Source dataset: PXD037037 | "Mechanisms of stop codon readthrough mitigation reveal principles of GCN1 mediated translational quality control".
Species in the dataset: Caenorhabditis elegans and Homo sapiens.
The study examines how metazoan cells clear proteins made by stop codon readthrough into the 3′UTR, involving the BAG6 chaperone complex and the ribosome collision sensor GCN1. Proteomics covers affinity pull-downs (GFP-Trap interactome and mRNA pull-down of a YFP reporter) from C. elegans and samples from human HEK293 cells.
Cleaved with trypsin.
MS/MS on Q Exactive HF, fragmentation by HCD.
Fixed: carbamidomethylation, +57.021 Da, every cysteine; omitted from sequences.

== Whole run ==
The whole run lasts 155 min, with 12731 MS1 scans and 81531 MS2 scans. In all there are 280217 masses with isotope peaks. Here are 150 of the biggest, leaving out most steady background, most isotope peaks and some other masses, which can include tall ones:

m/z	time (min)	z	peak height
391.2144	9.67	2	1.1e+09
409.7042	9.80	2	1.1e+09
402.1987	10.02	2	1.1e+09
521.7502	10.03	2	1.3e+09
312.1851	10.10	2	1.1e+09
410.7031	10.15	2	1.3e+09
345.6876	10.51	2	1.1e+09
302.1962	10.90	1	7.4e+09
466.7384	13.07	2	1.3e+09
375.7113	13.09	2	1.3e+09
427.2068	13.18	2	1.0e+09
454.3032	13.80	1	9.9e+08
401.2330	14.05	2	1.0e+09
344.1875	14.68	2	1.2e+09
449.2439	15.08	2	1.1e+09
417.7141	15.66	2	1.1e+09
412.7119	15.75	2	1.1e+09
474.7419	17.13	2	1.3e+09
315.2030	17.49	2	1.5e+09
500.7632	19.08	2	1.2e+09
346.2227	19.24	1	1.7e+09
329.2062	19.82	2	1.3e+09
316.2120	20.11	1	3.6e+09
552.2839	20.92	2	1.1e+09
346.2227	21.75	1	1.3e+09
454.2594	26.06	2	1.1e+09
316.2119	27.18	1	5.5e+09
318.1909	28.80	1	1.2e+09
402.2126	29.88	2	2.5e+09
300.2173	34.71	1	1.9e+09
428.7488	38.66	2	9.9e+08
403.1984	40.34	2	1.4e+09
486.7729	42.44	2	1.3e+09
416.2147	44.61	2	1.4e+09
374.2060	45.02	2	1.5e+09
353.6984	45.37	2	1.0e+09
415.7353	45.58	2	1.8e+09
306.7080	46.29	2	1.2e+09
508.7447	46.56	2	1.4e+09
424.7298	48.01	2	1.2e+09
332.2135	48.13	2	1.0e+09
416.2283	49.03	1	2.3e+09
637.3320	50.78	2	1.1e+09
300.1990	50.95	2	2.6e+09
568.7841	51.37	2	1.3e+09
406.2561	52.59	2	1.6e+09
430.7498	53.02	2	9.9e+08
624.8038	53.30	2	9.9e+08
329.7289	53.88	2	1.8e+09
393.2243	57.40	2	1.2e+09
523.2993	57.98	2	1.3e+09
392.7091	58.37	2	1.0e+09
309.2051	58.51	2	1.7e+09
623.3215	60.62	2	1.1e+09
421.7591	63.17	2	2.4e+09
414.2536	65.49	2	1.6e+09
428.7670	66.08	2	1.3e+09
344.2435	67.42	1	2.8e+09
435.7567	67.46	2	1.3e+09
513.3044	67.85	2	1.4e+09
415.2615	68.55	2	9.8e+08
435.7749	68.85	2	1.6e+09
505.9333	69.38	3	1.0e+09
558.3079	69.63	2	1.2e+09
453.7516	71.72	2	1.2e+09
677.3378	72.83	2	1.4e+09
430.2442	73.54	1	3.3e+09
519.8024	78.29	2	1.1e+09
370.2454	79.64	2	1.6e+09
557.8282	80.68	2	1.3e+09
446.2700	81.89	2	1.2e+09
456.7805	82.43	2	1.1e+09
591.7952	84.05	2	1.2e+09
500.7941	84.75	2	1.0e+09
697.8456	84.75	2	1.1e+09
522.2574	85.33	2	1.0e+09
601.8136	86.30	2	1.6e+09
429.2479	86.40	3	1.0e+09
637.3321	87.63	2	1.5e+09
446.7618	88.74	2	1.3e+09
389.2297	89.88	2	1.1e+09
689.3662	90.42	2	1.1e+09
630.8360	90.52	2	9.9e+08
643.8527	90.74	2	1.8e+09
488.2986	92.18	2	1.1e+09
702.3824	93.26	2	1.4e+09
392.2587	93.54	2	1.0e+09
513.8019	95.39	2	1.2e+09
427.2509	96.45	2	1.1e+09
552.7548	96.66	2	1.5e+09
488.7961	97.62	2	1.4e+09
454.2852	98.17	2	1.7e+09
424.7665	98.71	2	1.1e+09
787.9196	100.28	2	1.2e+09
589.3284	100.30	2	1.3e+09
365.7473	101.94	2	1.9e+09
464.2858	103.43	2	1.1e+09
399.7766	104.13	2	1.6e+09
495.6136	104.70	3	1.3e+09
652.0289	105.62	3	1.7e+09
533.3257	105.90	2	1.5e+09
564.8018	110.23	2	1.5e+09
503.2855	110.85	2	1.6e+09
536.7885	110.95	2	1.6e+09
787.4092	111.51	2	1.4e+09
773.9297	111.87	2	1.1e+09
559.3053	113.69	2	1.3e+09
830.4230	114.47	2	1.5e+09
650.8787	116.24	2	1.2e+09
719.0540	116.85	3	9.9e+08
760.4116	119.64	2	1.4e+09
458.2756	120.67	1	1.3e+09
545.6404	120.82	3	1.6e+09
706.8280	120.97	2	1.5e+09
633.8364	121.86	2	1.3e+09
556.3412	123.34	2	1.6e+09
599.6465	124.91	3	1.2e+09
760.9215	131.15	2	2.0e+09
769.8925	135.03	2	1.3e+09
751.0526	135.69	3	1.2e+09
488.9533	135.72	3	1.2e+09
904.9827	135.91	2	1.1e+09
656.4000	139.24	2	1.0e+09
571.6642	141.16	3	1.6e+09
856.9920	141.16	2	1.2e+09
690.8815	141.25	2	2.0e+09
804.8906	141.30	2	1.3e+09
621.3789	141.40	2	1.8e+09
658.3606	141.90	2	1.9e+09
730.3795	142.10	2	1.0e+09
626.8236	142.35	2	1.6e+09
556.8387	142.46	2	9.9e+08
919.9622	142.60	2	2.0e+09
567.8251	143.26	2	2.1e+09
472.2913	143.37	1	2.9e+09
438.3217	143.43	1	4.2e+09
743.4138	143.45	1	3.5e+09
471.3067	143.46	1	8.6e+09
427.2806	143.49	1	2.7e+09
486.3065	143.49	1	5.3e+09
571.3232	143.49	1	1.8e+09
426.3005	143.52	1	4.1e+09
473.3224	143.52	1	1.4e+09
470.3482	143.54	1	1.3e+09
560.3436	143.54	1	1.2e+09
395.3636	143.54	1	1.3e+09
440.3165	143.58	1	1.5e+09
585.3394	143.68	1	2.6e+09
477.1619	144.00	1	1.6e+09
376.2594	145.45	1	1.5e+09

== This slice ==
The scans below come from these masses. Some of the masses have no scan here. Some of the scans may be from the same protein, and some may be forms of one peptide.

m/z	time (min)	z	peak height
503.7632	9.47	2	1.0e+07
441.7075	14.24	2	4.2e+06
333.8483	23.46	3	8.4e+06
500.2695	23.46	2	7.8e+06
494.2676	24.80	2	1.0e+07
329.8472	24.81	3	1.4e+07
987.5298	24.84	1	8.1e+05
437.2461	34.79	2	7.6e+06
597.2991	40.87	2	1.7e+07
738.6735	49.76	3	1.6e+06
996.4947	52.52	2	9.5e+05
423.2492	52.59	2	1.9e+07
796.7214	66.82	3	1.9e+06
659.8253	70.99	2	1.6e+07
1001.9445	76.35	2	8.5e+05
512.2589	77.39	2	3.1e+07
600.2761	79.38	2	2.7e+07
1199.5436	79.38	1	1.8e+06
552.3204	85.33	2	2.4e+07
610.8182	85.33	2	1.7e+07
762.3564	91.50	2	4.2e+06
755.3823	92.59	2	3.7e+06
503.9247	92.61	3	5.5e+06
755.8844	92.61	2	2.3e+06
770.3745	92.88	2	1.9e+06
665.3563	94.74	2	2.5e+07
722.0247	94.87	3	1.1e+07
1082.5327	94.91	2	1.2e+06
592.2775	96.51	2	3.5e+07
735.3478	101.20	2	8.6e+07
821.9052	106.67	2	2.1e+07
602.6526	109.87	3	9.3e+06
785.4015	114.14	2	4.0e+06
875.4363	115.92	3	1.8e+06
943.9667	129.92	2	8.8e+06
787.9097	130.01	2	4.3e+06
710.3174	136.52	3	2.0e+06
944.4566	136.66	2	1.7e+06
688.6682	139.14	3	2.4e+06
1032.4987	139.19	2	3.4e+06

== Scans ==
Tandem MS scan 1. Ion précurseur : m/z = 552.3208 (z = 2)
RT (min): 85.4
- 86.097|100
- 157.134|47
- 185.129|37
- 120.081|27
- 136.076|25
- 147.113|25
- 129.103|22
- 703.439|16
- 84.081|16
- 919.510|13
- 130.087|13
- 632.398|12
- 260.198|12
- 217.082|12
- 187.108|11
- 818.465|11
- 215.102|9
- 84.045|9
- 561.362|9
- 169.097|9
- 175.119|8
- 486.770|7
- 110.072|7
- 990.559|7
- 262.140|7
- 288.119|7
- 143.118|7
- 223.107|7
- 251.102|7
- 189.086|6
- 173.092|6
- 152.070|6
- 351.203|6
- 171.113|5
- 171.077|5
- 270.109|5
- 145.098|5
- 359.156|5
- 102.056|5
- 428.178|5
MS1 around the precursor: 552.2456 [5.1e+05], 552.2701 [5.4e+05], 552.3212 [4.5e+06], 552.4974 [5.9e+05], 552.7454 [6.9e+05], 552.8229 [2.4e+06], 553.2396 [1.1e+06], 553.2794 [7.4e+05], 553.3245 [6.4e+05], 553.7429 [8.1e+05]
Identified fragments:
147.113: y1+ +K
260.198: y2+ +L
561.362: y5+ +STI
632.398: y6+ +A
703.439: y7+ +A
818.465: y8+ +D
919.510: y9+ +T
185.129: b2+ +LA
129.103: y1-H2O+
130.087: y1-NH3+
486.770: y10-H2O++
157.134: a2+
145.098: internal-AT-CO
171.077: internal-ST-H2O
173.092: internal-AT
189.086: internal-ST
217.082: internal-TD
270.109: internal-ATD-H2O
288.119: internal-ATD
359.156: internal-ATDA
84.081: Imm-K-NH3
86.097: Imm-L/I
First choice: LATDAASTILK [99%]
From: T-complex protein 1 subunit theta (cct-8, Q9N358)

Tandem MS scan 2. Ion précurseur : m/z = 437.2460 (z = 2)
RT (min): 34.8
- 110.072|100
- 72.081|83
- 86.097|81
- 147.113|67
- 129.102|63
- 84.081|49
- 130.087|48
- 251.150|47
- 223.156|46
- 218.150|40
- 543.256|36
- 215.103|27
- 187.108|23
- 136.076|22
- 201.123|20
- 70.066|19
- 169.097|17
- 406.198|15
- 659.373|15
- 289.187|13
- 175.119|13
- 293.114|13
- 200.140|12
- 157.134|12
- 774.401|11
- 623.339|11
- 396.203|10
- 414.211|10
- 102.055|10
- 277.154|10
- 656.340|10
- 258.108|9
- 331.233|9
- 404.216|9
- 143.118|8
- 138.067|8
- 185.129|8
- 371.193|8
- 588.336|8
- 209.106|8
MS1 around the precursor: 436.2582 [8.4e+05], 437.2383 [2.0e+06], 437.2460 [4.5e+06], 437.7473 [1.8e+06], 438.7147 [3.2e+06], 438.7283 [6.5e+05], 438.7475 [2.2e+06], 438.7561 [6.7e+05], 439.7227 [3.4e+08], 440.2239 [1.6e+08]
Identified fragments:
147.113: y1+ +K
218.150: y2+ +A
331.233: y3+ +I
623.339: y5+ +YE
251.150: b2+ +HL
414.211: b3+ +Y
543.256: b4+ +E
656.340: b5+ +I
129.102: y1-H2O+
130.087: y1-NH3+
200.140: y2-H2O+
201.123: y2-NH3+
396.203: b3-H2O+
223.156: a2+
157.134: internal-IA-CO
185.129: internal-IA
277.154: internal-LY
293.114: internal-YE
406.198: internal-LYE
84.081: Imm-K-NH3
86.097: Imm-L/I
102.055: Imm-E
110.072: Imm-H
136.076: Imm-Y
First choice: HLYEIAK [99%]
From: Large ribosomal subunit protein uL11m (mrpl-11, P34264)

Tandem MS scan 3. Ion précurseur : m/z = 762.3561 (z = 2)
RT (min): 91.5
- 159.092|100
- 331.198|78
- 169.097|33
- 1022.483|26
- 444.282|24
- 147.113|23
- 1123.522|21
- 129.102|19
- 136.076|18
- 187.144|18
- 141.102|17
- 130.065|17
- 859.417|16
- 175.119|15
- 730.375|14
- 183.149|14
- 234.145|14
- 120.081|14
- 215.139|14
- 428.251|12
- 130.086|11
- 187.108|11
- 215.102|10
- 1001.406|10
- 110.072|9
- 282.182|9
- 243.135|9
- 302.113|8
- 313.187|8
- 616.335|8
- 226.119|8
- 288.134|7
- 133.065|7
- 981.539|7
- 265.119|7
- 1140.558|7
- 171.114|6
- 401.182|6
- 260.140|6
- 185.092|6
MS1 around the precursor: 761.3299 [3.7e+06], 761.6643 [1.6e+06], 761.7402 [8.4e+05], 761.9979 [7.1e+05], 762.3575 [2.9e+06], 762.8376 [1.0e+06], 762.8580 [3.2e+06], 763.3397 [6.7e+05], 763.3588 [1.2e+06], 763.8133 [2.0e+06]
Identified fragments:
147.113: y1+ +K
234.145: y2+ +S
331.198: y3+ +P
444.282: y4+ +L
616.335: y6+ +GD
730.375: y7+ +N
859.417: y8+ +E
1022.483: y9+ +Y
1123.522: y10+ +T
215.102: b2+ +VD
401.182: b3+ +W
129.102: y1-H2O+
130.086: y1-NH3+
313.187: y3-H2O+
187.108: a2+
185.092: internal-PS
260.140: internal-WT-CO
265.119: internal-TY
288.134: internal-WT
302.113: internal-DW
136.076: Imm-Y
159.092: Imm-W
First choice: VDWTYENGDLPSK [99%]
From: Basement membrane proteoglycan (unc-52, Q06561)

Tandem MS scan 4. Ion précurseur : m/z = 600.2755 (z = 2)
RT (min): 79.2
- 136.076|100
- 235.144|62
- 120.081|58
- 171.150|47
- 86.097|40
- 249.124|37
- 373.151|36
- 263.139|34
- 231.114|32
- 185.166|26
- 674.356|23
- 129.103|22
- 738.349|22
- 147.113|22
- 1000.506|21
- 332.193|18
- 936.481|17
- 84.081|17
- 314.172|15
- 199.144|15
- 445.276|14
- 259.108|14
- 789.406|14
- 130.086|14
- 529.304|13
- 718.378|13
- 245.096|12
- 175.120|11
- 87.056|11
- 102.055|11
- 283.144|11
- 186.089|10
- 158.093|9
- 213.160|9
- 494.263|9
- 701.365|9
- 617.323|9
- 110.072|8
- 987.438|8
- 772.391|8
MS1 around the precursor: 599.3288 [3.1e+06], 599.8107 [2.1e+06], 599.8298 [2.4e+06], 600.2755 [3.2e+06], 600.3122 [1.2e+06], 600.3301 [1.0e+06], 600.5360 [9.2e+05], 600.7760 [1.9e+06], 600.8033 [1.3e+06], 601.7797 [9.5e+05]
Identified fragments:
147.113: y1+ +K
494.263: y4+ +FAE
738.349: y6+ +PM(ox)
129.103: y1-H2O+
130.086: y1-NH3+
674.356: y6-CH4SO+
259.108: b2-H2O+
373.151: b3-H2O+
102.055: a1+
249.124: a2+
84.081: Imm-K-NH3
87.056: Imm-N
120.081: Imm-F
First choice: EFNAPM(ox)FAEK [90%]
From: Annexin (nex-1, G5EEA8)
Probably mixed in: VYFATGDIGQK (2+, m/z 599.81): b2+ 263.139, y3+ 332.193, y4+ 445.276, y6+ 617.323, y7+ 718.378, y8+ 789.406, y9+ 936.481

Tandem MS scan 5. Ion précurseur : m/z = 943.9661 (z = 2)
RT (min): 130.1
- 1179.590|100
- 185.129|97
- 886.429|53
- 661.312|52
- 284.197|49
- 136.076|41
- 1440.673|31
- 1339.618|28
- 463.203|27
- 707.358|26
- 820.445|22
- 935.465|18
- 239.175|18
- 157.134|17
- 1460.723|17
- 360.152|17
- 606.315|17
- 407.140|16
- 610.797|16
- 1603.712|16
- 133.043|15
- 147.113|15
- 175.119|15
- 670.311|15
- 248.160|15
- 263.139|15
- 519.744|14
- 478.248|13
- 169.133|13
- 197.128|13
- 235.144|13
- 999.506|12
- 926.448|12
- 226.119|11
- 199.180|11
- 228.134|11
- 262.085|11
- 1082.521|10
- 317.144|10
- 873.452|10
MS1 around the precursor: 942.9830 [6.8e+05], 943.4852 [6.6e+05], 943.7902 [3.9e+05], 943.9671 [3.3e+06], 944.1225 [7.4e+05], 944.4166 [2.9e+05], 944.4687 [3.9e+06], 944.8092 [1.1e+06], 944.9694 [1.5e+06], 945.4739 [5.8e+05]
Identified fragments:
147.113: y1+ +K
248.160: y2+ +T
478.248: y4+ +TE
606.315: y5+ +Q
707.358: y6+ +T
820.445: y7+ +L
935.465: y8+ +D
1082.521: y9+ +F
1179.590: y10+ +P
1339.618: y11+ +C
670.311: y11++
1440.673: y12+ +T
1603.712: y13+ +Y
185.129: b2+ +IA
284.197: b3+ +V
661.312: y11-H2O++
157.134: a2+
235.144: internal-VY-CO
262.085: internal-TC
263.139: internal-VY
360.152: internal-PFD
133.043: Imm-C(cam)
136.076: Imm-Y
First choice: IAVYTCPFDLTQTETK [99%]
From: T-complex protein 1 subunit theta (cct-8, Q9N358)

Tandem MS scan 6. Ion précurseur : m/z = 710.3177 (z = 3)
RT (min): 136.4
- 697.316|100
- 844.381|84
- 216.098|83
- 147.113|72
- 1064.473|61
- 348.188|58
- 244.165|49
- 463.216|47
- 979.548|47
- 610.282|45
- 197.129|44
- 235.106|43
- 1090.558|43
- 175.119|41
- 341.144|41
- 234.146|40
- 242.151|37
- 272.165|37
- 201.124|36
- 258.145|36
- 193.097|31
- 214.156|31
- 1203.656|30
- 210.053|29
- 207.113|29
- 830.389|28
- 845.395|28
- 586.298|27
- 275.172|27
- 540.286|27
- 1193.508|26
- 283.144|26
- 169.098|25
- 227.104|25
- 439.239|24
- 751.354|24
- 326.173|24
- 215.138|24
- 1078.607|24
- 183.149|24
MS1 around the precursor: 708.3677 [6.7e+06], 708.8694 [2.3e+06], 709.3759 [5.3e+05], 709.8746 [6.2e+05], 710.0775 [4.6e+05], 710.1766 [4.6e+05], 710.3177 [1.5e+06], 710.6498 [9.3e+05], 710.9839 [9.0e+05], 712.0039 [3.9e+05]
Identified fragments:
147.113: y1+ +K
234.146: y2+ +S
348.188: y3+ +N
463.216: y4+ +D
610.282: y5+ +F
697.316: y6+ +S
844.381: y7+ +F
1064.473: y9+ +GY
1193.508: y10+ +E
242.151: b2+ +QL
751.354: b7+
326.173: b3-NH3+
586.298: b6-H2O+
214.156: a2+
197.129: internal-LT-H2O
207.113: internal-FS-CO
215.138: internal-LT
235.106: internal-FS
First choice: QLTFGGM(ox)NAEGYFSFDNSK [99%]
From: Protein TolB (tag-10, G5EG67)

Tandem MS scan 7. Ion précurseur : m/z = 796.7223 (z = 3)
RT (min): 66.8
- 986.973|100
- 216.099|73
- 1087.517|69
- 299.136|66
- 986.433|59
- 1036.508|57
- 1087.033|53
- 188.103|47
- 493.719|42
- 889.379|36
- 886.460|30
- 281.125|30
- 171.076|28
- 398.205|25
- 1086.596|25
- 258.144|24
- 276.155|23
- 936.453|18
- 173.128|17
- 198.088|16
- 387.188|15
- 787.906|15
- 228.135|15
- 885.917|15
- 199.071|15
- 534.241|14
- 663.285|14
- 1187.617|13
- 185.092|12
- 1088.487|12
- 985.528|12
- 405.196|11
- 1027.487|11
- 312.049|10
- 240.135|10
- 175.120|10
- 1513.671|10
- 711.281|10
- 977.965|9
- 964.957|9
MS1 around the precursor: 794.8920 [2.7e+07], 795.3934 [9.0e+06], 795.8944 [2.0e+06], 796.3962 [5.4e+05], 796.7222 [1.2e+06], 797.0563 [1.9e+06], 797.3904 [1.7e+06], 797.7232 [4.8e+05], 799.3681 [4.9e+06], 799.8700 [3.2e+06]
Identified fragments:
276.155: y2+ +EK
405.196: y3+ +E
534.241: y4+ +E
663.285: y5+ +E
889.379: y7+ +PE
986.433: y8+ +P
493.719: y8++
885.917: y15++
936.453: y16++ +T
986.973: y17++ +T
1036.508: y18++ +V
1087.033: y19++ +T
216.099: b2+ +NT
258.144: y2-H2O+
387.188: y3-H2O+
977.965: y17-H2O++
198.088: b2-H2O+
199.071: b2-NH3+
299.136: b3-H2O+
398.205: b4-H2O+
188.103: a2+
711.281: internal-PPEEEE
First choice: NTTVTTTRPTLDTPPEEEEEK [99%]
From: Sodium-dependent transporter snf-5 (snf-5, G5EBM5)

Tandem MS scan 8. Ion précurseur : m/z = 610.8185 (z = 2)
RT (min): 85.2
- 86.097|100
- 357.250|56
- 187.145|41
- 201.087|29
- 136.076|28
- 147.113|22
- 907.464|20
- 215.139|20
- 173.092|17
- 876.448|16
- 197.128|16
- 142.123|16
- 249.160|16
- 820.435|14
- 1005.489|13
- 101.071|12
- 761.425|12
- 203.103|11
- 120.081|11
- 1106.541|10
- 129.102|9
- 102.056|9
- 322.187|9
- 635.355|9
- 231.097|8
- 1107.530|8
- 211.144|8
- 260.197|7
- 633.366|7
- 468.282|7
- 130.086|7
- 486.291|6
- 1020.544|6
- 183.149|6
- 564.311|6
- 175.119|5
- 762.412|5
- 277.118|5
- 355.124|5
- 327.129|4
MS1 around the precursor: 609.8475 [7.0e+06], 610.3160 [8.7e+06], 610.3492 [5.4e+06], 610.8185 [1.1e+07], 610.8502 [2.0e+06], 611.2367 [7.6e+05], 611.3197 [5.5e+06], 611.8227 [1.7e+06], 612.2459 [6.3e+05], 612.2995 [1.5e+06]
Identified fragments:
175.119: y1+ +R
322.187: y2+ +F
564.311: y4+ +IE
635.355: y5+ +A
820.435: y7+ +GQ
907.464: y8+ +S
1020.544: y9+ +L
201.087: b2+ +AE
173.092: a2+
86.097: Imm-L/I
101.071: Imm-Q
102.056: Imm-E
120.081: Imm-F
First choice: AELSGQAIEFR [98%]
From: Basement membrane proteoglycan (unc-52, Q06561)
Probably mixed in: ITEDGAFEPLK (2+, m/z 610.31): y1+ 147.113, b2+ 215.139, y2+ 260.197, y3+ 357.250, y4+ 486.291, y7+ 761.425, y8+ 876.448, y9+ 1005.489, y10+ 1106.541

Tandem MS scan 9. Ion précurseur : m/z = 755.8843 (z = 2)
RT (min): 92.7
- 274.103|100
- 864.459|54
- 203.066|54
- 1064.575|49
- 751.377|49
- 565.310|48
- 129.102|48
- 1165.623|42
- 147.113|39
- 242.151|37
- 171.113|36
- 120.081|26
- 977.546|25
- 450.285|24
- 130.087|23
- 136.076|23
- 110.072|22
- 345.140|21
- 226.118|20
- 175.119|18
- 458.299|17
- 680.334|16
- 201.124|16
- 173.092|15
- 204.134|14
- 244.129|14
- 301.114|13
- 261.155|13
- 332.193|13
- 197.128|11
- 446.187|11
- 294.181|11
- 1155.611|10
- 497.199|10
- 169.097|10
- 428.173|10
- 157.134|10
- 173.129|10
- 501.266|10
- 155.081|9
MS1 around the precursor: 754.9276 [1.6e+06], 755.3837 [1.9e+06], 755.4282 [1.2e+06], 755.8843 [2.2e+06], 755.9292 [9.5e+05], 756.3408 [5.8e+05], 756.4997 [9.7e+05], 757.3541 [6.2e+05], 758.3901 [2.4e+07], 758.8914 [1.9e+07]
Identified fragments:
147.113: y1+ +K
294.181: y2+ +F
450.285: y3+ +R
565.310: y4+ +D
680.334: y5+ +D
751.377: y6+ +A
864.459: y7+ +L
977.546: y8+ +L
1064.575: y9+ +S
1165.623: y10+ +T
203.066: b2+ +SD
274.103: b3+ +A
345.140: b4+ +A
446.187: b5+ +T
129.102: y1-H2O+
130.087: y1-NH3+
155.081: internal-AT-H2O
173.092: internal-AT
173.129: internal-SL-CO
201.124: internal-SL
226.118: internal-AAT-H2O
244.129: internal-AAT
120.081: Imm-F
First choice: SDAATSLLADDRFK isolated at M+1 [99%]
From: NUC153 domain-containing protein (nol-10, Q19974)

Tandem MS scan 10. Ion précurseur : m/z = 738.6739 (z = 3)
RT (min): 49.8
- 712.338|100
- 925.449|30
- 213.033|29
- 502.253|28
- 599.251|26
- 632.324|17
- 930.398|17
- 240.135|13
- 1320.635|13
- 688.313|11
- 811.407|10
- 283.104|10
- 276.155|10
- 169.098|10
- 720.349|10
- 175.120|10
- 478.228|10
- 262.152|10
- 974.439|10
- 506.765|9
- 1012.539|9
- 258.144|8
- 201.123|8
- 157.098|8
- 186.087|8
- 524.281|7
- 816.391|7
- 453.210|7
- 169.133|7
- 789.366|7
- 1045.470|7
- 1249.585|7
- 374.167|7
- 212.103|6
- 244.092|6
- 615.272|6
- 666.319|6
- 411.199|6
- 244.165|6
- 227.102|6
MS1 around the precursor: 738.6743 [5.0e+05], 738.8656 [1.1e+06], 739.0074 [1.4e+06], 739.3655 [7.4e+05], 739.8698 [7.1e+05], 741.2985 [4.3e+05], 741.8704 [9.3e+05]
Identified fragments:
276.155: y2+ +EK
502.253: y4+ +PE
688.313: y6+ +GE
974.439: y9+ +SAQ
1045.470: y10+ +A
930.398: b11+
258.144: y2-H2O+
First choice: SSTM(ox)GPAPGGAPAAASAQGEPEEK [90%]
From: Uncharacterized protein (C32E8.4, P91126)

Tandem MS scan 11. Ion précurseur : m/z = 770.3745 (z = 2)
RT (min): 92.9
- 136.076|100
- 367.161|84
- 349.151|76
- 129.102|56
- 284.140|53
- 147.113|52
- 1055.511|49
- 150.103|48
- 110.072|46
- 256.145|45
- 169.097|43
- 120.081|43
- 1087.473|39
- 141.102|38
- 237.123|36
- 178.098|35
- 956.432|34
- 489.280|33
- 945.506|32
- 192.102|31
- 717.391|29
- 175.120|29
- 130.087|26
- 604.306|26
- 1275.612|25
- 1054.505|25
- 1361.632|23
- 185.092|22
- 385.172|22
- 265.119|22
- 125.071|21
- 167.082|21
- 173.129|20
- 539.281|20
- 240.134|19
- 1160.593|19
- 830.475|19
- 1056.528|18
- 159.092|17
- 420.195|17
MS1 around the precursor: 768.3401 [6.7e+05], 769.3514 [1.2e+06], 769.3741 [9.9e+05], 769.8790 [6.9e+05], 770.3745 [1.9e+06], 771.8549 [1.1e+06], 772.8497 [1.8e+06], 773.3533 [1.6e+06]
Identified fragments:
175.120: y1+ +R
489.280: y4+ +SNL
604.306: y5+ +D
717.391: y6+ +L
830.475: y7+ +L
945.506: y8+ +D
1160.593: y10+ +SQ
1275.612: y11+ +D
265.119: b2+ +YT
1056.528: y9-NH3+
237.123: a2+
136.076: Imm-Y
First choice: YTDSQDLLDSNLR [90%]
From: Probable ubiquitin carboxyl-terminal hydrolase K02C4.3 (K02C4.3, Q09931)

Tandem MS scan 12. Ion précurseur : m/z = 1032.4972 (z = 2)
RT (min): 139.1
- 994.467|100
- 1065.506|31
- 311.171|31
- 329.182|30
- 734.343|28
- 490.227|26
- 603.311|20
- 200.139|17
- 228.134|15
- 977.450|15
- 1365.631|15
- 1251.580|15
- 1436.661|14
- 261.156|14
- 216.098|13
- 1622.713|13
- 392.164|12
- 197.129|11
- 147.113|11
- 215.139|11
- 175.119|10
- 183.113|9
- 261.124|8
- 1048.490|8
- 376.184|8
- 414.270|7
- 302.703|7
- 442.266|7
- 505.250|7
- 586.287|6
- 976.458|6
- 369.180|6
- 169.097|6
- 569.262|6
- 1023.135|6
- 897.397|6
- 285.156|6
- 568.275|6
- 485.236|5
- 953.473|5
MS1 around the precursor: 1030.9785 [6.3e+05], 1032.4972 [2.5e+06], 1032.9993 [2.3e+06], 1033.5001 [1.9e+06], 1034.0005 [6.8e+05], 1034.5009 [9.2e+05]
Identified fragments:
147.113: y1+ +K
261.156: y2+ +N
376.184: y3+ +D
490.227: y4+ +N
603.311: y5+ +L
734.343: y6+ +M
994.467: y8+ +PY
1065.506: y9+ +A
1251.580: y10+ +W
1365.631: y11+ +N
1436.661: y12+ +A
1622.713: y14+ +GE
215.139: b2+ +IT
329.182: b3+ +N
442.266: b4+ +L
586.287: y5-NH3+
976.458: y8-H2O+
977.450: y8-NH3+
1048.490: y9-NH3+
197.129: b2-H2O+
311.171: b3-H2O+
414.270: a4+
169.097: internal-AP
200.139: internal-NL-CO
216.098: internal-TN
228.134: internal-NL
261.124: internal-PY
285.156: internal-NLG
392.164: internal-PYM
505.250: internal-PYML
First choice: ITNLGEANWAPYMLNDNK [99%]
From: Protein TolB (tag-10, G5EG67)

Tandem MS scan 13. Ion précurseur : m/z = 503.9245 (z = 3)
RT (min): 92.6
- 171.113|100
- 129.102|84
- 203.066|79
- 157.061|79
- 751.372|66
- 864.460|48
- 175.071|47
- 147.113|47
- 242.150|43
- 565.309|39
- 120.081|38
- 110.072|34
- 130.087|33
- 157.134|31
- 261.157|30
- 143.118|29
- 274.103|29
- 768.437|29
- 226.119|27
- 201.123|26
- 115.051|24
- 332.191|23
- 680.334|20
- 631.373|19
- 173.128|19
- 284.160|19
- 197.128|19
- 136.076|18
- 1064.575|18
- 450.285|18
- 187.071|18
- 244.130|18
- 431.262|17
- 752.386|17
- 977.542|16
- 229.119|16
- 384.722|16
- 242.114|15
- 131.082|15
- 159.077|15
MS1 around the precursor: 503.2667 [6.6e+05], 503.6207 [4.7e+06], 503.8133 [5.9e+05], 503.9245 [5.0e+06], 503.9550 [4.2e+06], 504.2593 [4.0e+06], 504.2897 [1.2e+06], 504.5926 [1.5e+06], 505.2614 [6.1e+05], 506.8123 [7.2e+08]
Identified fragments:
147.113: y1+ +K
450.285: y3+ +RF
565.309: y4+ +D
680.334: y5+ +D
751.372: y6+ +A
864.460: y7+ +L
977.542: y8+ +L
1064.575: y9+ +S
203.066: b2+ +SD
274.103: b3+ +A
129.102: y1-H2O+
130.087: y1-NH3+
175.071: a2+
226.119: internal-AAT-H2O
244.130: internal-AAT
120.081: Imm-F
First choice: SDAATSLLADDRFK [99%]
From: NUC153 domain-containing protein (nol-10, Q19974)
Probably mixed in: LGALDATVHTVVANK (3+, m/z 503.62): b2+ 171.113, b3+ 242.150, y2+ 261.157, y3+ 332.191, y4+ 431.262, y6+ 631.373, y7+ 768.437

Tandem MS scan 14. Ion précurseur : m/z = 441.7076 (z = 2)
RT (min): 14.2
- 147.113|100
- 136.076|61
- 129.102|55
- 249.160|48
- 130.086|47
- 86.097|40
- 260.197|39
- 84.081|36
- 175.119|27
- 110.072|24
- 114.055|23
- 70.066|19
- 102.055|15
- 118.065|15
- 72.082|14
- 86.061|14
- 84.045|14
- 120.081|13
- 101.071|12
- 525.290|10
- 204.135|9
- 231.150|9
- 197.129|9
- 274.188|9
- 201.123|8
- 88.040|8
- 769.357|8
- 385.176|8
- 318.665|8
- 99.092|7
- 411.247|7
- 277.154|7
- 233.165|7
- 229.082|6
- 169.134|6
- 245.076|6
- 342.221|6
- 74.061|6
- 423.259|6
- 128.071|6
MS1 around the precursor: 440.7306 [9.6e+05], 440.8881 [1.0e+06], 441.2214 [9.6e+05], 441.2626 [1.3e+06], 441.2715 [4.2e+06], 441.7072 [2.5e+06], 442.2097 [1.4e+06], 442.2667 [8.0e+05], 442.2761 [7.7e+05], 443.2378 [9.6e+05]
Identified fragments:
175.119: y1+ +R
274.188: y2+ +V
411.247: y3+ +H
525.290: y4+ +N
769.357: y6+ +DE
114.055: b1+ +(ac)-A
229.082: b2+ +D
318.665: y5-H2O++
86.061: a1+
72.082: Imm-V
84.045: Imm-E-H2O
88.040: Imm-D
102.055: Imm-E
110.072: Imm-H
First choice: (ac)-ADENHVR [99%]
From: Golgi resident protein GCP60 (CELE_Y41E3.7, A0A078BQL1)

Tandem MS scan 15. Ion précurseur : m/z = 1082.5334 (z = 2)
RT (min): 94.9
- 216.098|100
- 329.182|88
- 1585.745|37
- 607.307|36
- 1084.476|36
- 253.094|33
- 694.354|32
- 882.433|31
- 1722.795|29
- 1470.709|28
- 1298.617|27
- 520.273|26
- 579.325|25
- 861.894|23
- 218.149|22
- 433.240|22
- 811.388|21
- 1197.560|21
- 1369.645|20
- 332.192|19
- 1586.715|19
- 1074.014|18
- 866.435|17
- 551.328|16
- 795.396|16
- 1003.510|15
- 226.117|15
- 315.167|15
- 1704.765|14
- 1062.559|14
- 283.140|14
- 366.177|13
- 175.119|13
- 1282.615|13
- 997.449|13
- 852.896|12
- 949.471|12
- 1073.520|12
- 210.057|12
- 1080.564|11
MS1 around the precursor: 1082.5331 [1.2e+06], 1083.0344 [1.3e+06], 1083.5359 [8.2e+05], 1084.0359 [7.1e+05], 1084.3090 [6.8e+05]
Identified fragments:
218.149: y2+ +AK
332.192: y3+ +N
433.240: y4+ +T
520.273: y5+ +S
607.307: y6+ +S
811.388: y8+ +GF
882.433: y9+ +A
997.449: y10+ +D
1084.476: y11+ +S
1197.560: y12+ +L
1298.617: y13+ +T
1369.645: y14+ +A
1470.709: y15+ +T
1585.745: y16+ +D
1722.795: y17+ +H
861.894: y17++
216.098: b2+ +SQ
329.182: b3+ +L
579.325: b5+ +LH
694.354: b6+ +D
795.396: b7+ +T
866.435: b8+ +A
1080.564: b10+ +TL
1282.615: b12+ +SD
315.167: y3-NH3+
1704.765: y17-H2O+
852.896: y17-H2O++
949.471: b9-H2O+
1062.559: b10-H2O+
551.328: a5+
1073.520: precursor-H2O++
1074.014: precursor-NH3++
253.094: internal-HD
366.177: internal-LHD
First choice: SQLLHDTATLSDAGFSSTNAK [99%]
From: RNA polymerase II transcription factor SIII p18 subunit (elb-1, G5ECR7)

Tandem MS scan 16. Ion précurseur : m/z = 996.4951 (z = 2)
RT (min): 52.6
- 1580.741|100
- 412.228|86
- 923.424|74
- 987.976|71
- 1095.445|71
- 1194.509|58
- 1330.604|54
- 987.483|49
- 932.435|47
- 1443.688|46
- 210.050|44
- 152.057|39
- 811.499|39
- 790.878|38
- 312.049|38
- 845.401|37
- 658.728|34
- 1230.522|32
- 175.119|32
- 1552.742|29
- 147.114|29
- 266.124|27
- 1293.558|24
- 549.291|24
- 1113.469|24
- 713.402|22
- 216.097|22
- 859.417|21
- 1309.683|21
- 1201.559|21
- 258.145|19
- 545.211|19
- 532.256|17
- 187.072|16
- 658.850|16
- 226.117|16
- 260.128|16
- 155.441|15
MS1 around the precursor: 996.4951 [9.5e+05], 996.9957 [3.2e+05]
Identified fragments:
147.114: y1+ +K
412.228: y3+ +HQ
549.291: y4+ +H
216.097: b2+ +NT
713.402: b6+
1201.559: b10+
1330.604: b11+ +E
1443.688: b12+ +L
1580.741: b13+ +H
790.878: b13++
859.417: b14++ +H
923.424: b15++ +Q
258.145: y2-NH3+
532.256: y4-NH3+
987.483: precursor-H2O++
987.976: precursor-NH3++
266.124: internal-HQ
First choice: NTLRLDEETEELHHQK [99%]
From: HTH cro/C1-type domain-containing protein (mbf-1, Q9XTV4)

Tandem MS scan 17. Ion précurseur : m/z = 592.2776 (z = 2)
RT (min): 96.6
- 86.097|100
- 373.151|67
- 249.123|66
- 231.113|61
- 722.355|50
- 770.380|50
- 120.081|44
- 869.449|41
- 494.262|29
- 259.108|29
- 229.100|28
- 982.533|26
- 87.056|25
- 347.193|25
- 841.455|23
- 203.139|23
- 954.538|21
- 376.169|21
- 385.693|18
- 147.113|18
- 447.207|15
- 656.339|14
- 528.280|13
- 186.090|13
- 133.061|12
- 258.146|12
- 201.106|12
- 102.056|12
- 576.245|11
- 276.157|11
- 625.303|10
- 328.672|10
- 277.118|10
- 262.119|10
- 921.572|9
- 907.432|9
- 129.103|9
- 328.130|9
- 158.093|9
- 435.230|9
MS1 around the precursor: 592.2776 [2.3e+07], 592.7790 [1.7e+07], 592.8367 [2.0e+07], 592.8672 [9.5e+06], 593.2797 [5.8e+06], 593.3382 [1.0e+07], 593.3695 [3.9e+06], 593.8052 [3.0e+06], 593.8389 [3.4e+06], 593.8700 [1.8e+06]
Compared with scan 4, the neutral mass is about 16.00 Da lighter. The peaks in common include scan 4's y1+ and y4+. Shifted by that mass: that scan's y6+ to 722.355.
Identified fragments:
147.113: y1+ +K
276.157: y2+ +E
347.193: y3+ +A
494.262: y4+ +F
625.303: y5+ +M
722.355: y6+ +P
907.432: y8+ +NA
277.118: b2+ +EF
129.103: y1-H2O+
258.146: y2-H2O+
259.108: b2-H2O+
373.151: b3-H2O+
102.056: a1+
249.123: a2+
376.169: internal-PMF
447.207: internal-APMF
576.245: internal-PMFAE
87.056: Imm-N
120.081: Imm-F
First choice: EFNAPMFAEK [99%]
From: Annexin (nex-1, G5EEA8)

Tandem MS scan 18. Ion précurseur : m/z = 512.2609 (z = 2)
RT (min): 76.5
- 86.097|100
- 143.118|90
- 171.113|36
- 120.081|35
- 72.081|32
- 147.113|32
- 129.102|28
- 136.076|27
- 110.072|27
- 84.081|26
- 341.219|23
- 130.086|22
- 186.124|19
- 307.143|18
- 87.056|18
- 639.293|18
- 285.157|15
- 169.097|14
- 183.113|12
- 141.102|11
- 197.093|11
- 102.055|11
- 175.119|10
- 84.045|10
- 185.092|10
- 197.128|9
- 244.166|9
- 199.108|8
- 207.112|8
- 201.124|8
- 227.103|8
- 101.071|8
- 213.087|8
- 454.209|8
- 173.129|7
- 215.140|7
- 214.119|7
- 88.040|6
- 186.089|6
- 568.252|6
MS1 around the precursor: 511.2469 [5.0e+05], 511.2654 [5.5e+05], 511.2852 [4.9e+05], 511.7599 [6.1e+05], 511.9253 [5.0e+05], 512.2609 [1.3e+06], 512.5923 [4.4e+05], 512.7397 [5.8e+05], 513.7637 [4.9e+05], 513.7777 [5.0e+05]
Identified fragments:
147.113: y1+ +K
307.143: y2+ +C
454.209: y3+ +F
568.252: y4+ +N
639.293: y5+ +A
171.113: b2+ +GL
285.157: b3+ +N
129.102: y1-H2O+
130.086: y1-NH3+
143.118: a2+
186.089: internal-AN
186.124: internal-NV-CO
214.119: internal-NV
72.081: Imm-V
84.081: Imm-K-NH3
86.097: Imm-L/I
87.056: Imm-N
120.081: Imm-F
First choice: GLNVANFCK isolated at M+1 [99%]
From: Large ribosomal subunit protein uL11m (mrpl-11, P34264)

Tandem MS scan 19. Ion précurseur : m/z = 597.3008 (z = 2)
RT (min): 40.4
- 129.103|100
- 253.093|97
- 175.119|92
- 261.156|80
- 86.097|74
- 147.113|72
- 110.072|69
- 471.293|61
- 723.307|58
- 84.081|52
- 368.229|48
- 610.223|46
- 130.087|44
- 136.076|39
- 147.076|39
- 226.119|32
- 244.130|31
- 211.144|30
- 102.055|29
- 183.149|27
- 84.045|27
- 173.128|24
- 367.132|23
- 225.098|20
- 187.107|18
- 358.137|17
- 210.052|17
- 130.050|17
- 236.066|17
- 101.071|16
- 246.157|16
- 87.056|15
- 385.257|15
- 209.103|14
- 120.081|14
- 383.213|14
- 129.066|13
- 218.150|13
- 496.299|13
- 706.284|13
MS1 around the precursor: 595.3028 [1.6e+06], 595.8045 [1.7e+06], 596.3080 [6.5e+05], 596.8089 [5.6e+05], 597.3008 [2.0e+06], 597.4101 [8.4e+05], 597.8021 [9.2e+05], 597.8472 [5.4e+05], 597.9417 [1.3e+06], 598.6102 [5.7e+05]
Identified fragments:
147.113: y1+ +K
261.156: y2+ +N
471.293: y4+ +PI
253.093: b2+ +DH
367.132: b3+ +N
610.223: b5+ +NE
723.307: b6+ +L
129.103: y1-H2O+
130.087: y1-NH3+
244.130: y2-NH3+
706.284: b6-NH3+
225.098: a2+
183.149: internal-LP-CO
211.144: internal-LP
358.137: internal-NNE
84.045: Imm-E-H2O
84.081: Imm-K-NH3
86.097: Imm-L/I
87.056: Imm-N
102.055: Imm-E
110.072: Imm-H
First choice: DHNNELPINK [99%]
From: NUC153 domain-containing protein (nol-10, Q19974)

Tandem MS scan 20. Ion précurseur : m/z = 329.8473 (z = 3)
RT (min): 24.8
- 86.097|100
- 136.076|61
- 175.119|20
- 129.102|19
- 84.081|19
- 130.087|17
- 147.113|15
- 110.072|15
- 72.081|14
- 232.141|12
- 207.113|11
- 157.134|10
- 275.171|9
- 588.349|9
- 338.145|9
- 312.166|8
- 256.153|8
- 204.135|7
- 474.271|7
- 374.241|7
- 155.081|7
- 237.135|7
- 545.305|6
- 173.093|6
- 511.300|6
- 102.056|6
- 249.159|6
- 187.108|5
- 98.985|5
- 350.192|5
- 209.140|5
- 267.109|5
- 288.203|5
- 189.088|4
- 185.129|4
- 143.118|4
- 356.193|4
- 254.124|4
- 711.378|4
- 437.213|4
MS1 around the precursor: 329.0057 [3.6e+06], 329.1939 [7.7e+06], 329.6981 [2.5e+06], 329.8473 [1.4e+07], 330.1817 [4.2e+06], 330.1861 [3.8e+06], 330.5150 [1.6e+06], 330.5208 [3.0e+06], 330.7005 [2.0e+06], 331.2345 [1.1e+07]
Identified fragments:
147.113: y1+ +K
204.135: y2+ +G
275.171: y3+ +A
374.241: y4+ +V
511.300: y5+ +H
256.153: y5++
711.378: y7+ +AE
356.193: y7++
129.102: y1-H2O+
130.087: y1-NH3+
187.108: y2-NH3+
312.166: y6-NH3++
249.159: a2+
209.140: internal-HV-CO
237.135: internal-HV
267.109: internal-EH
338.145: internal-AEH
437.213: internal-AEHV
72.081: Imm-V
84.081: Imm-K-NH3
86.097: Imm-L/I
102.056: Imm-E
110.072: Imm-H
136.076: Imm-Y
First choice: LYAEHVAGK [99%]
From: T-complex protein 1 subunit theta (cct-8, Q9N358)

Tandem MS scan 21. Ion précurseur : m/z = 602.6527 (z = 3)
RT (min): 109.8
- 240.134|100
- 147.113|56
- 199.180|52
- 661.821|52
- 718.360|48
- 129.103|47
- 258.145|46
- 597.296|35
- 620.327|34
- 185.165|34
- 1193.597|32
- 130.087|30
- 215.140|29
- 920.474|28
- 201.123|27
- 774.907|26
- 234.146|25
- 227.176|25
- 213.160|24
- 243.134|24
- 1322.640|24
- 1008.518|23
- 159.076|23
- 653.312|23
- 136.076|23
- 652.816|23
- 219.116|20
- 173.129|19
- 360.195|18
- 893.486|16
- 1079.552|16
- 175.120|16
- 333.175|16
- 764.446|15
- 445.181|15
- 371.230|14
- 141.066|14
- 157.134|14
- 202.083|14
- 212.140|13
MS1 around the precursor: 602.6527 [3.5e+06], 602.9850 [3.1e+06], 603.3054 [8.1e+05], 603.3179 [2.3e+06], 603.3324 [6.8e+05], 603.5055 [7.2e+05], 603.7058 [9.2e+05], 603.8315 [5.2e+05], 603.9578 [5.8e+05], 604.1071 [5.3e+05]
Identified fragments:
147.113: y1+ +K
234.146: y2+ +S
764.446: y6+
893.486: y7+ +E
1008.518: y8+ +D
1079.552: y9+ +A
1193.597: y10+ +N
597.296: y10++
1322.640: y11+ +E
661.821: y11++
718.360: y12++ +I
774.907: y13++ +L
159.076: b2+ +GT
258.145: b3+ +V
371.230: b4+ +L
129.103: y1-H2O+
130.087: y1-NH3+
652.816: y11-H2O++
653.312: y11-NH3++
141.066: b2-H2O+
240.134: b3-H2O+
173.129: internal-TV-CO
185.165: internal-VL-CO
199.180: internal-LI-CO
201.123: internal-TV
213.160: internal-VL
215.140: internal-IE-CO
227.176: internal-LI
243.134: internal-IE
First choice: GTVLIENADELRNFSK [99%]
From: T-complex protein 1 subunit theta (cct-8, Q9N358)
Probably mixed in: M(ox)VLSAVGGGVSNVSSLADK (3+, m/z 602.98): y3+ 333.175, b3+ 360.195, y6+ 620.327, y9+ 920.474

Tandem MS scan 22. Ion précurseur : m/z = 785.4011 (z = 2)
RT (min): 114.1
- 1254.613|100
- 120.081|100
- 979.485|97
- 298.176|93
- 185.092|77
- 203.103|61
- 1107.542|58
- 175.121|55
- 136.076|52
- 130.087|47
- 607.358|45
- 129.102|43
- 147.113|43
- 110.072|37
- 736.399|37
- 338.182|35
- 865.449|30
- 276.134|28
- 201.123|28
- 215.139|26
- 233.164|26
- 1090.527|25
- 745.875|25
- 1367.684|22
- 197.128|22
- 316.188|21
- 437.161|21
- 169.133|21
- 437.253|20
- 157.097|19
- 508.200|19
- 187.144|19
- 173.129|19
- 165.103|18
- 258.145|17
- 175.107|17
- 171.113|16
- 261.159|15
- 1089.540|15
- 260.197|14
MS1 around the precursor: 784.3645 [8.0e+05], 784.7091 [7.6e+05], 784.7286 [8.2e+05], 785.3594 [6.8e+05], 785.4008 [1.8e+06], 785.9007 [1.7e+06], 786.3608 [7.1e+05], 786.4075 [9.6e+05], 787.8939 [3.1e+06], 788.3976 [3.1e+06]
Identified fragments:
175.121: y1+ +R
338.182: y2+ +Y
437.253: y3+ +V
607.358: y5+ +GL
736.399: y6+ +E
865.449: y7+ +E
979.485: y8+ +N
1107.542: y9+ +Q
1254.613: y10+ +F
1367.684: y11+ +I
203.103: b2+ +TT
316.188: b3+ +I
1089.540: y9-H2O+
1090.527: y9-NH3+
185.092: b2-H2O+
298.176: b3-H2O+
175.107: a2+
171.113: internal-GL
187.144: internal-TI-CO
197.128: internal-TI-H2O
215.139: internal-TI
233.164: internal-IF-CO
261.159: internal-IF
276.134: internal-FQ
120.081: Imm-F
136.076: Imm-Y
First choice: TTIFQNEEGLVYR [99%]
From: Schlafen-like protein 2 (tofu-2, Q19614)

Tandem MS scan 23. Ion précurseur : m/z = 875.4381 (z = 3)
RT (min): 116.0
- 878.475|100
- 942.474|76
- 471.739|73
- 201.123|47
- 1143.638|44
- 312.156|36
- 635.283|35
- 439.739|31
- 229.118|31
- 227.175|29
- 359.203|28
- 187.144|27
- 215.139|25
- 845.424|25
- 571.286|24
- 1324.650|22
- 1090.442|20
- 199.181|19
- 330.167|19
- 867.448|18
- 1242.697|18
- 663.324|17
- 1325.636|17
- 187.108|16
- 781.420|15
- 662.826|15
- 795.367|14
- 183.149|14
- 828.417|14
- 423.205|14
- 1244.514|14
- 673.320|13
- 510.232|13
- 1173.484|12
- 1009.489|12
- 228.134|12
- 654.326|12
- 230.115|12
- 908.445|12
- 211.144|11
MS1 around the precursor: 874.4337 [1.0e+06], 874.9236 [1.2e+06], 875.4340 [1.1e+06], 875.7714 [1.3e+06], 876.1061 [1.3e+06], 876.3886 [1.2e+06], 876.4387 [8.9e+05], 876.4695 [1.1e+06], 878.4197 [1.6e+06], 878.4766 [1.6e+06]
Identified fragments:
423.205: y3+ +TM(ox)R
635.283: y5+ +PD
845.424: y7+ +PI
942.474: y8+ +P
471.739: y8++
215.139: b2+ +LT
795.367: b7+
908.445: b8+ +L
1009.489: b9+ +T
1324.650: b12+ +ISD
662.826: b12++
359.203: y3-CH4SO+
571.286: y5-CH4SO+
781.420: y7-CH4SO+
878.475: y8-CH4SO+
439.739: y8-CH4SO++
312.156: b3-NH3+
187.144: a2+
663.324: b12++ M+1
First choice: LTNAEEHLTISDVSTAPPIPDTM(ox)R [90%]
From: RNA polymerase II transcription factor SIII p18 subunit (elb-1, G5ECR7)

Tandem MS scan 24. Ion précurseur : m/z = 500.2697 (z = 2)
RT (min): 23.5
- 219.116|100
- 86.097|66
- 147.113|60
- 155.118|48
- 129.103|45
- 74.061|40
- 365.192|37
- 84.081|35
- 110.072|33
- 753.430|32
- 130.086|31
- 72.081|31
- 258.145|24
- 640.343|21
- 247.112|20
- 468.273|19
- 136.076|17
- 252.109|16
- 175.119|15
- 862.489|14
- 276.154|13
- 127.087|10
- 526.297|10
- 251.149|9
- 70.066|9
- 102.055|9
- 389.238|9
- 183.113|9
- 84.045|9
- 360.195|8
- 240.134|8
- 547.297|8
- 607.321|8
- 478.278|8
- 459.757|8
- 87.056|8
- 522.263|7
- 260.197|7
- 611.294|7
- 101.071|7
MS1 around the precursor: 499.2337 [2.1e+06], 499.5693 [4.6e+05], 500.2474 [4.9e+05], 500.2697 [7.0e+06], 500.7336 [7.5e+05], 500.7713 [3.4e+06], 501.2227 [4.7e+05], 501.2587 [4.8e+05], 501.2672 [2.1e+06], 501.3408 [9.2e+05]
Identified fragments:
147.113: y1+ +K
276.154: y2+ +E
389.238: y3+ +I
526.297: y4+ +H
640.343: y5+ +N
753.430: y6+ +I
247.112: b2+ +M(ox)V
360.195: b3+ +I
611.294: b5+ +NH
129.103: y1-H2O+
130.086: y1-NH3+
258.145: y2-H2O+
183.113: b2-CH4SO+
547.297: b5-CH4SO+
219.116: a2+
251.149: internal-HI
252.109: internal-NH
365.192: internal-INH
478.278: internal-INHI
72.081: Imm-V
84.045: Imm-E-H2O
84.081: Imm-K-NH3
86.097: Imm-L/I
87.056: Imm-N
102.055: Imm-E
110.072: Imm-H
First choice: M(ox)VINHIEK [98%]
From: T-complex protein 1 subunit theta (cct-8, Q9N358) (or a close relative)

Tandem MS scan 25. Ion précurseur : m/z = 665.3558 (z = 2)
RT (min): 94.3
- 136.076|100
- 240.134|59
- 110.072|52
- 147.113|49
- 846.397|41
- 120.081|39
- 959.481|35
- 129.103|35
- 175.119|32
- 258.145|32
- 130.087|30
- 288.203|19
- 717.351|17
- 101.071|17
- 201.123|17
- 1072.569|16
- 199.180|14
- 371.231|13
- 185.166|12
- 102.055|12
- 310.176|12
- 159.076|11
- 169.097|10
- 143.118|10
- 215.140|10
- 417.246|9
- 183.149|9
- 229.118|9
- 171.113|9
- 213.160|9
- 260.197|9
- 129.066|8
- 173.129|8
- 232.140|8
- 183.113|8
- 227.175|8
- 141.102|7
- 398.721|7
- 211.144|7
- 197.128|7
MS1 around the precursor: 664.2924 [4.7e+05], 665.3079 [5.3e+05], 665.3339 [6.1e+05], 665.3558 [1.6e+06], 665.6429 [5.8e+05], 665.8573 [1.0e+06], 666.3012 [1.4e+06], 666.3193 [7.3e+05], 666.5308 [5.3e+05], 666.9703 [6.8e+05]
Against scan 21, the neutral mass is about 476.24 Da lighter. The peaks in common include that scan's b2+, b3+ and b4+. Shifted by that mass: scan 21's y6+ to 288.203 (y2+ here), y7+ to 417.246 (y3+ here), y10+ to 717.351 (y6+ here), y11+ to 846.397 (y7+ here).
Identified fragments:
175.119: y1+ +R
288.203: y2+ +L
417.246: y3+ +E
717.351: y6+ +NAD
846.397: y7+ +E
959.481: y8+ +I
1072.569: y9+ +L
159.076: b2+ +GT
258.145: b3+ +V
371.231: b4+ +L
240.134: b3-H2O+
102.055: Imm-E
First choice: GTVLIENADELR [99%]
From: T-complex protein 1 subunit theta (cct-8, Q9N358)

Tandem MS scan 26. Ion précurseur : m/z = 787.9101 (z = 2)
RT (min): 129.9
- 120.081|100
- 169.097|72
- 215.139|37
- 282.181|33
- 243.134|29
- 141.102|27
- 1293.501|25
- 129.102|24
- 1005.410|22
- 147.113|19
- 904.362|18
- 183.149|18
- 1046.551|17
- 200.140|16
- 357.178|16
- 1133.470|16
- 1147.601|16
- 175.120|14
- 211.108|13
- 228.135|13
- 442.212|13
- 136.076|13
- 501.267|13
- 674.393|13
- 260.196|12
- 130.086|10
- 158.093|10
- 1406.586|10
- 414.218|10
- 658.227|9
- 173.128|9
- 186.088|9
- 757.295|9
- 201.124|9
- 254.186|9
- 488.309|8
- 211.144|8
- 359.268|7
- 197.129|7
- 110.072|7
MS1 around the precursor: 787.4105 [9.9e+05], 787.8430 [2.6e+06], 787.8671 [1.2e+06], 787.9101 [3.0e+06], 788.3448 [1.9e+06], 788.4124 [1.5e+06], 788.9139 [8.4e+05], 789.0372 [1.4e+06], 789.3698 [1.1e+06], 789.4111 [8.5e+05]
Identified fragments:
147.113: y1+ +K
260.196: y2+ +L
359.268: y3+ +V
488.309: y4+ +E
674.393: y5+ +W
1046.551: y9+
1147.601: y10+ +T
243.134: b2+ +LE
357.178: b3+ +N
129.102: y1-H2O+
130.086: y1-NH3+
215.139: a2+
First choice: LENATGSEVWEVLK [99%]
From: RAD50-interacting protein 1 (CELE_Y49E10.21, E1B6W2)

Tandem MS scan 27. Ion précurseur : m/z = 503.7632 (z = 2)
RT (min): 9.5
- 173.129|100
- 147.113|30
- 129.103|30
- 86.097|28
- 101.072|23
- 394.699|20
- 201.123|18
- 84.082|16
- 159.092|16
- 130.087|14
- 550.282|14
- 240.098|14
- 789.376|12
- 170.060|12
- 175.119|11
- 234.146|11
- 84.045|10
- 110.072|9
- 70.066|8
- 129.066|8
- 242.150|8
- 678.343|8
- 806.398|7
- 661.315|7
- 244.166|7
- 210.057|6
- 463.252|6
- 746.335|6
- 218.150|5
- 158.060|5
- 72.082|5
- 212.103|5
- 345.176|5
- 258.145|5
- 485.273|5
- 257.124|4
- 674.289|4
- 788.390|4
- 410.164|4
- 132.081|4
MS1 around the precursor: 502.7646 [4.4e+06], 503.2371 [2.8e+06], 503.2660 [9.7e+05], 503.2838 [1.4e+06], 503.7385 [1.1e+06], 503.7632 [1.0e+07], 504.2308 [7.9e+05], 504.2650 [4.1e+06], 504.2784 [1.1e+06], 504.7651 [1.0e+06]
Identified fragments:
147.113: y1+ +K
234.146: y2+ +S
463.252: y4+ +TQ
550.282: y5+ +S
678.343: y6+ +Q
806.398: y7+ +Q
201.123: b2+ +SI
129.103: y1-H2O+
130.087: y1-NH3+
345.176: y3-NH3+
661.315: y6-NH3+
788.390: y7-H2O+
789.376: y7-NH3+
394.699: y7-H2O++
173.129: a2+
242.150: internal-IQ
257.124: internal-QQ
84.045: Imm-Q-NH3
84.082: Imm-K-NH3
86.097: Imm-L/I
101.072: Imm-Q
First choice: SIQQSTQSK [99%]
From: Sodium-dependent transporter snf-5 (snf-5, G5EBM5)

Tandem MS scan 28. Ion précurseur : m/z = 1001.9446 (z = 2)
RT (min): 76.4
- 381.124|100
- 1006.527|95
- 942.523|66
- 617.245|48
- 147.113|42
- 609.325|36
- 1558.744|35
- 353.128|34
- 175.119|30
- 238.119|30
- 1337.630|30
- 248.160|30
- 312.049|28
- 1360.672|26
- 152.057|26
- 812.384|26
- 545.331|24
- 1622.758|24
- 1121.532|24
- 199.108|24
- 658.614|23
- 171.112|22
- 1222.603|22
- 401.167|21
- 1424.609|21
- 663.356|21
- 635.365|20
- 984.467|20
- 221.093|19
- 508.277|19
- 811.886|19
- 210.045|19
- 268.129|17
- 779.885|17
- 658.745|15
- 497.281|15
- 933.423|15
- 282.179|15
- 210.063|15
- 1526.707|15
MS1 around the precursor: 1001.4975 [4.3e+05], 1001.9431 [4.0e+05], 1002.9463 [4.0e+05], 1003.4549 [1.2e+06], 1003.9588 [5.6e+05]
Identified fragments:
147.113: y1+ +K
248.160: y2+ +T
508.277: y4+ +M(ox)I
609.325: y5+ +T
1006.527: y9+
1222.603: y11+ +TD
1337.630: y12+ +D
1622.758: y15+ +PTS
811.886: y15++
221.093: b2+ +YG
381.124: b3+ +C
545.331: y5-CH4SO+
942.523: y9-CH4SO+
779.885: y15-CH4SO++
353.128: a3+
171.112: internal-PT-CO
199.108: internal-PT
401.167: internal-PTSD
617.245: internal-PTSDTD
812.384: y15++ M+1
First choice: YGCPTSDTDPNSVTM(ox)ITK [99%]
From: HTH cro/C1-type domain-containing protein (mbf-1, Q9XTV4)

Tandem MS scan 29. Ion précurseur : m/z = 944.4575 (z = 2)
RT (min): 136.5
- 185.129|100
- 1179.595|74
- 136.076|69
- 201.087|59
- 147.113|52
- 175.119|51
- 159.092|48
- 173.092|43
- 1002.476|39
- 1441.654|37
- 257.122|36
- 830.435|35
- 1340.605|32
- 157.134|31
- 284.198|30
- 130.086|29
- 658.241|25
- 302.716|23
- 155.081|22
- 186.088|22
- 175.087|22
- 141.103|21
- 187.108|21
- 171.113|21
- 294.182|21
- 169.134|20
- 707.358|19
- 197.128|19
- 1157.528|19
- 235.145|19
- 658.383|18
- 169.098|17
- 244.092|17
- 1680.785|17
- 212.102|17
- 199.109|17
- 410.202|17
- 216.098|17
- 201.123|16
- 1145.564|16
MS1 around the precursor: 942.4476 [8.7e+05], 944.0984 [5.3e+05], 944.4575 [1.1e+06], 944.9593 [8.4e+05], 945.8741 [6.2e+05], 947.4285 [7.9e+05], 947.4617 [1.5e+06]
Identified fragments: none made
First choice: no reliable match

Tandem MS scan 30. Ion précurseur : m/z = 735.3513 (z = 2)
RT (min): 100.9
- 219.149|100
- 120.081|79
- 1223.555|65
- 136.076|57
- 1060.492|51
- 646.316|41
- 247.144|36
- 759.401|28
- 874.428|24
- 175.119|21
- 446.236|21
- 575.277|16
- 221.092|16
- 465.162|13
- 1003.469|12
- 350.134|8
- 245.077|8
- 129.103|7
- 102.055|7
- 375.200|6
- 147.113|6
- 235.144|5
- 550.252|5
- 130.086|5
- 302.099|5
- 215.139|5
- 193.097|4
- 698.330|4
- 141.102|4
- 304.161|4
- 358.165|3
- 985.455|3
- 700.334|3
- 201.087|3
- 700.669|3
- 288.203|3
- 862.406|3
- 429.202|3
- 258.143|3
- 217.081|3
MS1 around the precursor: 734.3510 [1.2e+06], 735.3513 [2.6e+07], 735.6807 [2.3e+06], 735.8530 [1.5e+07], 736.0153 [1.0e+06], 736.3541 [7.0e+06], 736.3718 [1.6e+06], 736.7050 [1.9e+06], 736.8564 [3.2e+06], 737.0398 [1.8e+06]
Identified fragments:
175.119: y1+ +R
304.161: y2+ +E
375.200: y3+ +A
446.236: y4+ +A
575.277: y5+ +E
646.316: y6+ +A
759.401: y7+ +I
874.428: y8+ +D
1003.469: y9+ +E
1060.492: y10+ +G
1223.555: y11+ +Y
247.144: b2+ +FV
985.455: y9-H2O+
219.149: a2+
193.097: internal-YG-CO
201.087: internal-AE
217.081: internal-ED-CO
221.092: internal-YG
245.077: internal-ED
302.099: internal-GED
350.134: internal-YGE
465.162: internal-YGED
102.055: Imm-E
120.081: Imm-F
136.076: Imm-Y
First choice: FVYGEDIAEAAER [99%]
From: Asparagine--tRNA ligase, cytoplasmic (nars-1, Q19722)

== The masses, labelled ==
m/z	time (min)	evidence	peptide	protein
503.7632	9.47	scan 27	SIQQSTQSK	snf-5
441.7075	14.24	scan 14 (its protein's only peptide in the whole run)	(ac)-ADENHVR	Golgi resident protein GCP60 (A0A078BQL1) (rests on one peptide)
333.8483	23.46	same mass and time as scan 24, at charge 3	M(ox)VINHIEK	cct-8 (or a close relative)
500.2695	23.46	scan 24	M(ox)VINHIEK	cct-8 (or a close relative)
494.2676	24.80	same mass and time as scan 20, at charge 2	LYAEHVAGK	cct-8
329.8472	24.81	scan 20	LYAEHVAGK	cct-8
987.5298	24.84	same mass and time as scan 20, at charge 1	LYAEHVAGK	cct-8
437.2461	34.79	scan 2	HLYEIAK	mrpl-11
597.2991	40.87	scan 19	DHNNELPINK	nol-10
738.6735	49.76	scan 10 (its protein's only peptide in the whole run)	SSTM(ox)GPAPGGAPAAASAQGEPEEK	C32E8.4 (rests on one peptide)
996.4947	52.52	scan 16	NTLRLDEETEELHHQK	mbf-1
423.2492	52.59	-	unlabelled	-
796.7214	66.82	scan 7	NTTVTTTRPTLDTPPEEEEEK	snf-5
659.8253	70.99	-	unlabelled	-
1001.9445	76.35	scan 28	YGCPTSDTDPNSVTM(ox)ITK	mbf-1
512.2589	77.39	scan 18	GLNVANFCK isolated at M+1	mrpl-11
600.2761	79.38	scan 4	EFNAPM(ox)FAEK	nex-1
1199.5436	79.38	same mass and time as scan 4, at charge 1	EFNAPM(ox)FAEK	nex-1
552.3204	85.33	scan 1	LATDAASTILK	cct-8
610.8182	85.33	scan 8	AELSGQAIEFR	unc-52
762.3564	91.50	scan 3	VDWTYENGDLPSK	unc-52
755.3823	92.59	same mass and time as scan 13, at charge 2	SDAATSLLADDRFK	nol-10
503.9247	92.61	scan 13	SDAATSLLADDRFK	nol-10
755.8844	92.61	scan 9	SDAATSLLADDRFK isolated at M+1	nol-10
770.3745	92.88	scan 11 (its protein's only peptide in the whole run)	YTDSQDLLDSNLR	K02C4.3 (rests on one peptide)
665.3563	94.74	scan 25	GTVLIENADELR	cct-8
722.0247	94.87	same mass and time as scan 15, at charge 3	SQLLHDTATLSDAGFSSTNAK	elb-1
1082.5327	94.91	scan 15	SQLLHDTATLSDAGFSSTNAK	elb-1
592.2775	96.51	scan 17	EFNAPMFAEK	nex-1
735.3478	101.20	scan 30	FVYGEDIAEAAER	nars-1
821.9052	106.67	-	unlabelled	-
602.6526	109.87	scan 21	GTVLIENADELRNFSK	cct-8
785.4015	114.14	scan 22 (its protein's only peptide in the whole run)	TTIFQNEEGLVYR	tofu-2 (rests on one peptide)
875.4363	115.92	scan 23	LTNAEEHLTISDVSTAPPIPDTM(ox)R	elb-1
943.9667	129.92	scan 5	IAVYTCPFDLTQTETK	cct-8
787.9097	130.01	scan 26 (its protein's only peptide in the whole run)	LENATGSEVWEVLK	RAD50-interacting protein 1 (E1B6W2) (rests on one peptide)
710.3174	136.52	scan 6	QLTFGGM(ox)NAEGYFSFDNSK	tag-10
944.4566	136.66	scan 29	unlabelled	-
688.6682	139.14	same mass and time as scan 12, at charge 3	ITNLGEANWAPYMLNDNK	tag-10
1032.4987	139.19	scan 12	ITNLGEANWAPYMLNDNK	tag-10

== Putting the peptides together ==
- Scans 1, 5, 20, 21, 24 and 25: 6 peptides of T-complex protein 1 subunit theta (cct-8, Q9N358). These scans cover residues 54-61, 239-270, 467-475 and 508-518 of its 548 residues. 1 of the peptides could also come from a close relative.
- Scans 2 and 18: 2 peptides of Large ribosomal subunit protein uL11m (mrpl-11, P34264). These scans cover residues 46-54 and 118-124 of its 195 residues.
- Scans 3 and 8: 2 peptides of Basement membrane proteoglycan (unc-52, Q06561). These scans cover residues 769-779 and 2294-2306 of its 3375 residues.
- Scans 6 and 12: 2 peptides of Protein TolB (tag-10, G5EG67). These scans cover residues 75-93 and 319-336 of its 473 residues.
- Scans 7 and 27: 2 peptides of Sodium-dependent transporter snf-5 (snf-5, G5EBM5). These scans cover residues 43-51 and 61-81 of its 728 residues.
- Scans 9, 13 and 19: 2 peptides of NUC153 domain-containing protein (nol-10, Q19974). These scans cover residues 266-275 and 482-495 of its 754 residues.
- Scans 15 and 23: 2 peptides of RNA polymerase II transcription factor SIII p18 subunit (elb-1, G5ECR7). These scans cover residues 57-77 and 88-111 of its 118 residues.
- Scans 16 and 28: 2 peptides of HTH cro/C1-type domain-containing protein (mbf-1, Q9XTV4). These scans cover residues 4-21 and 64-79 of its 156 residues.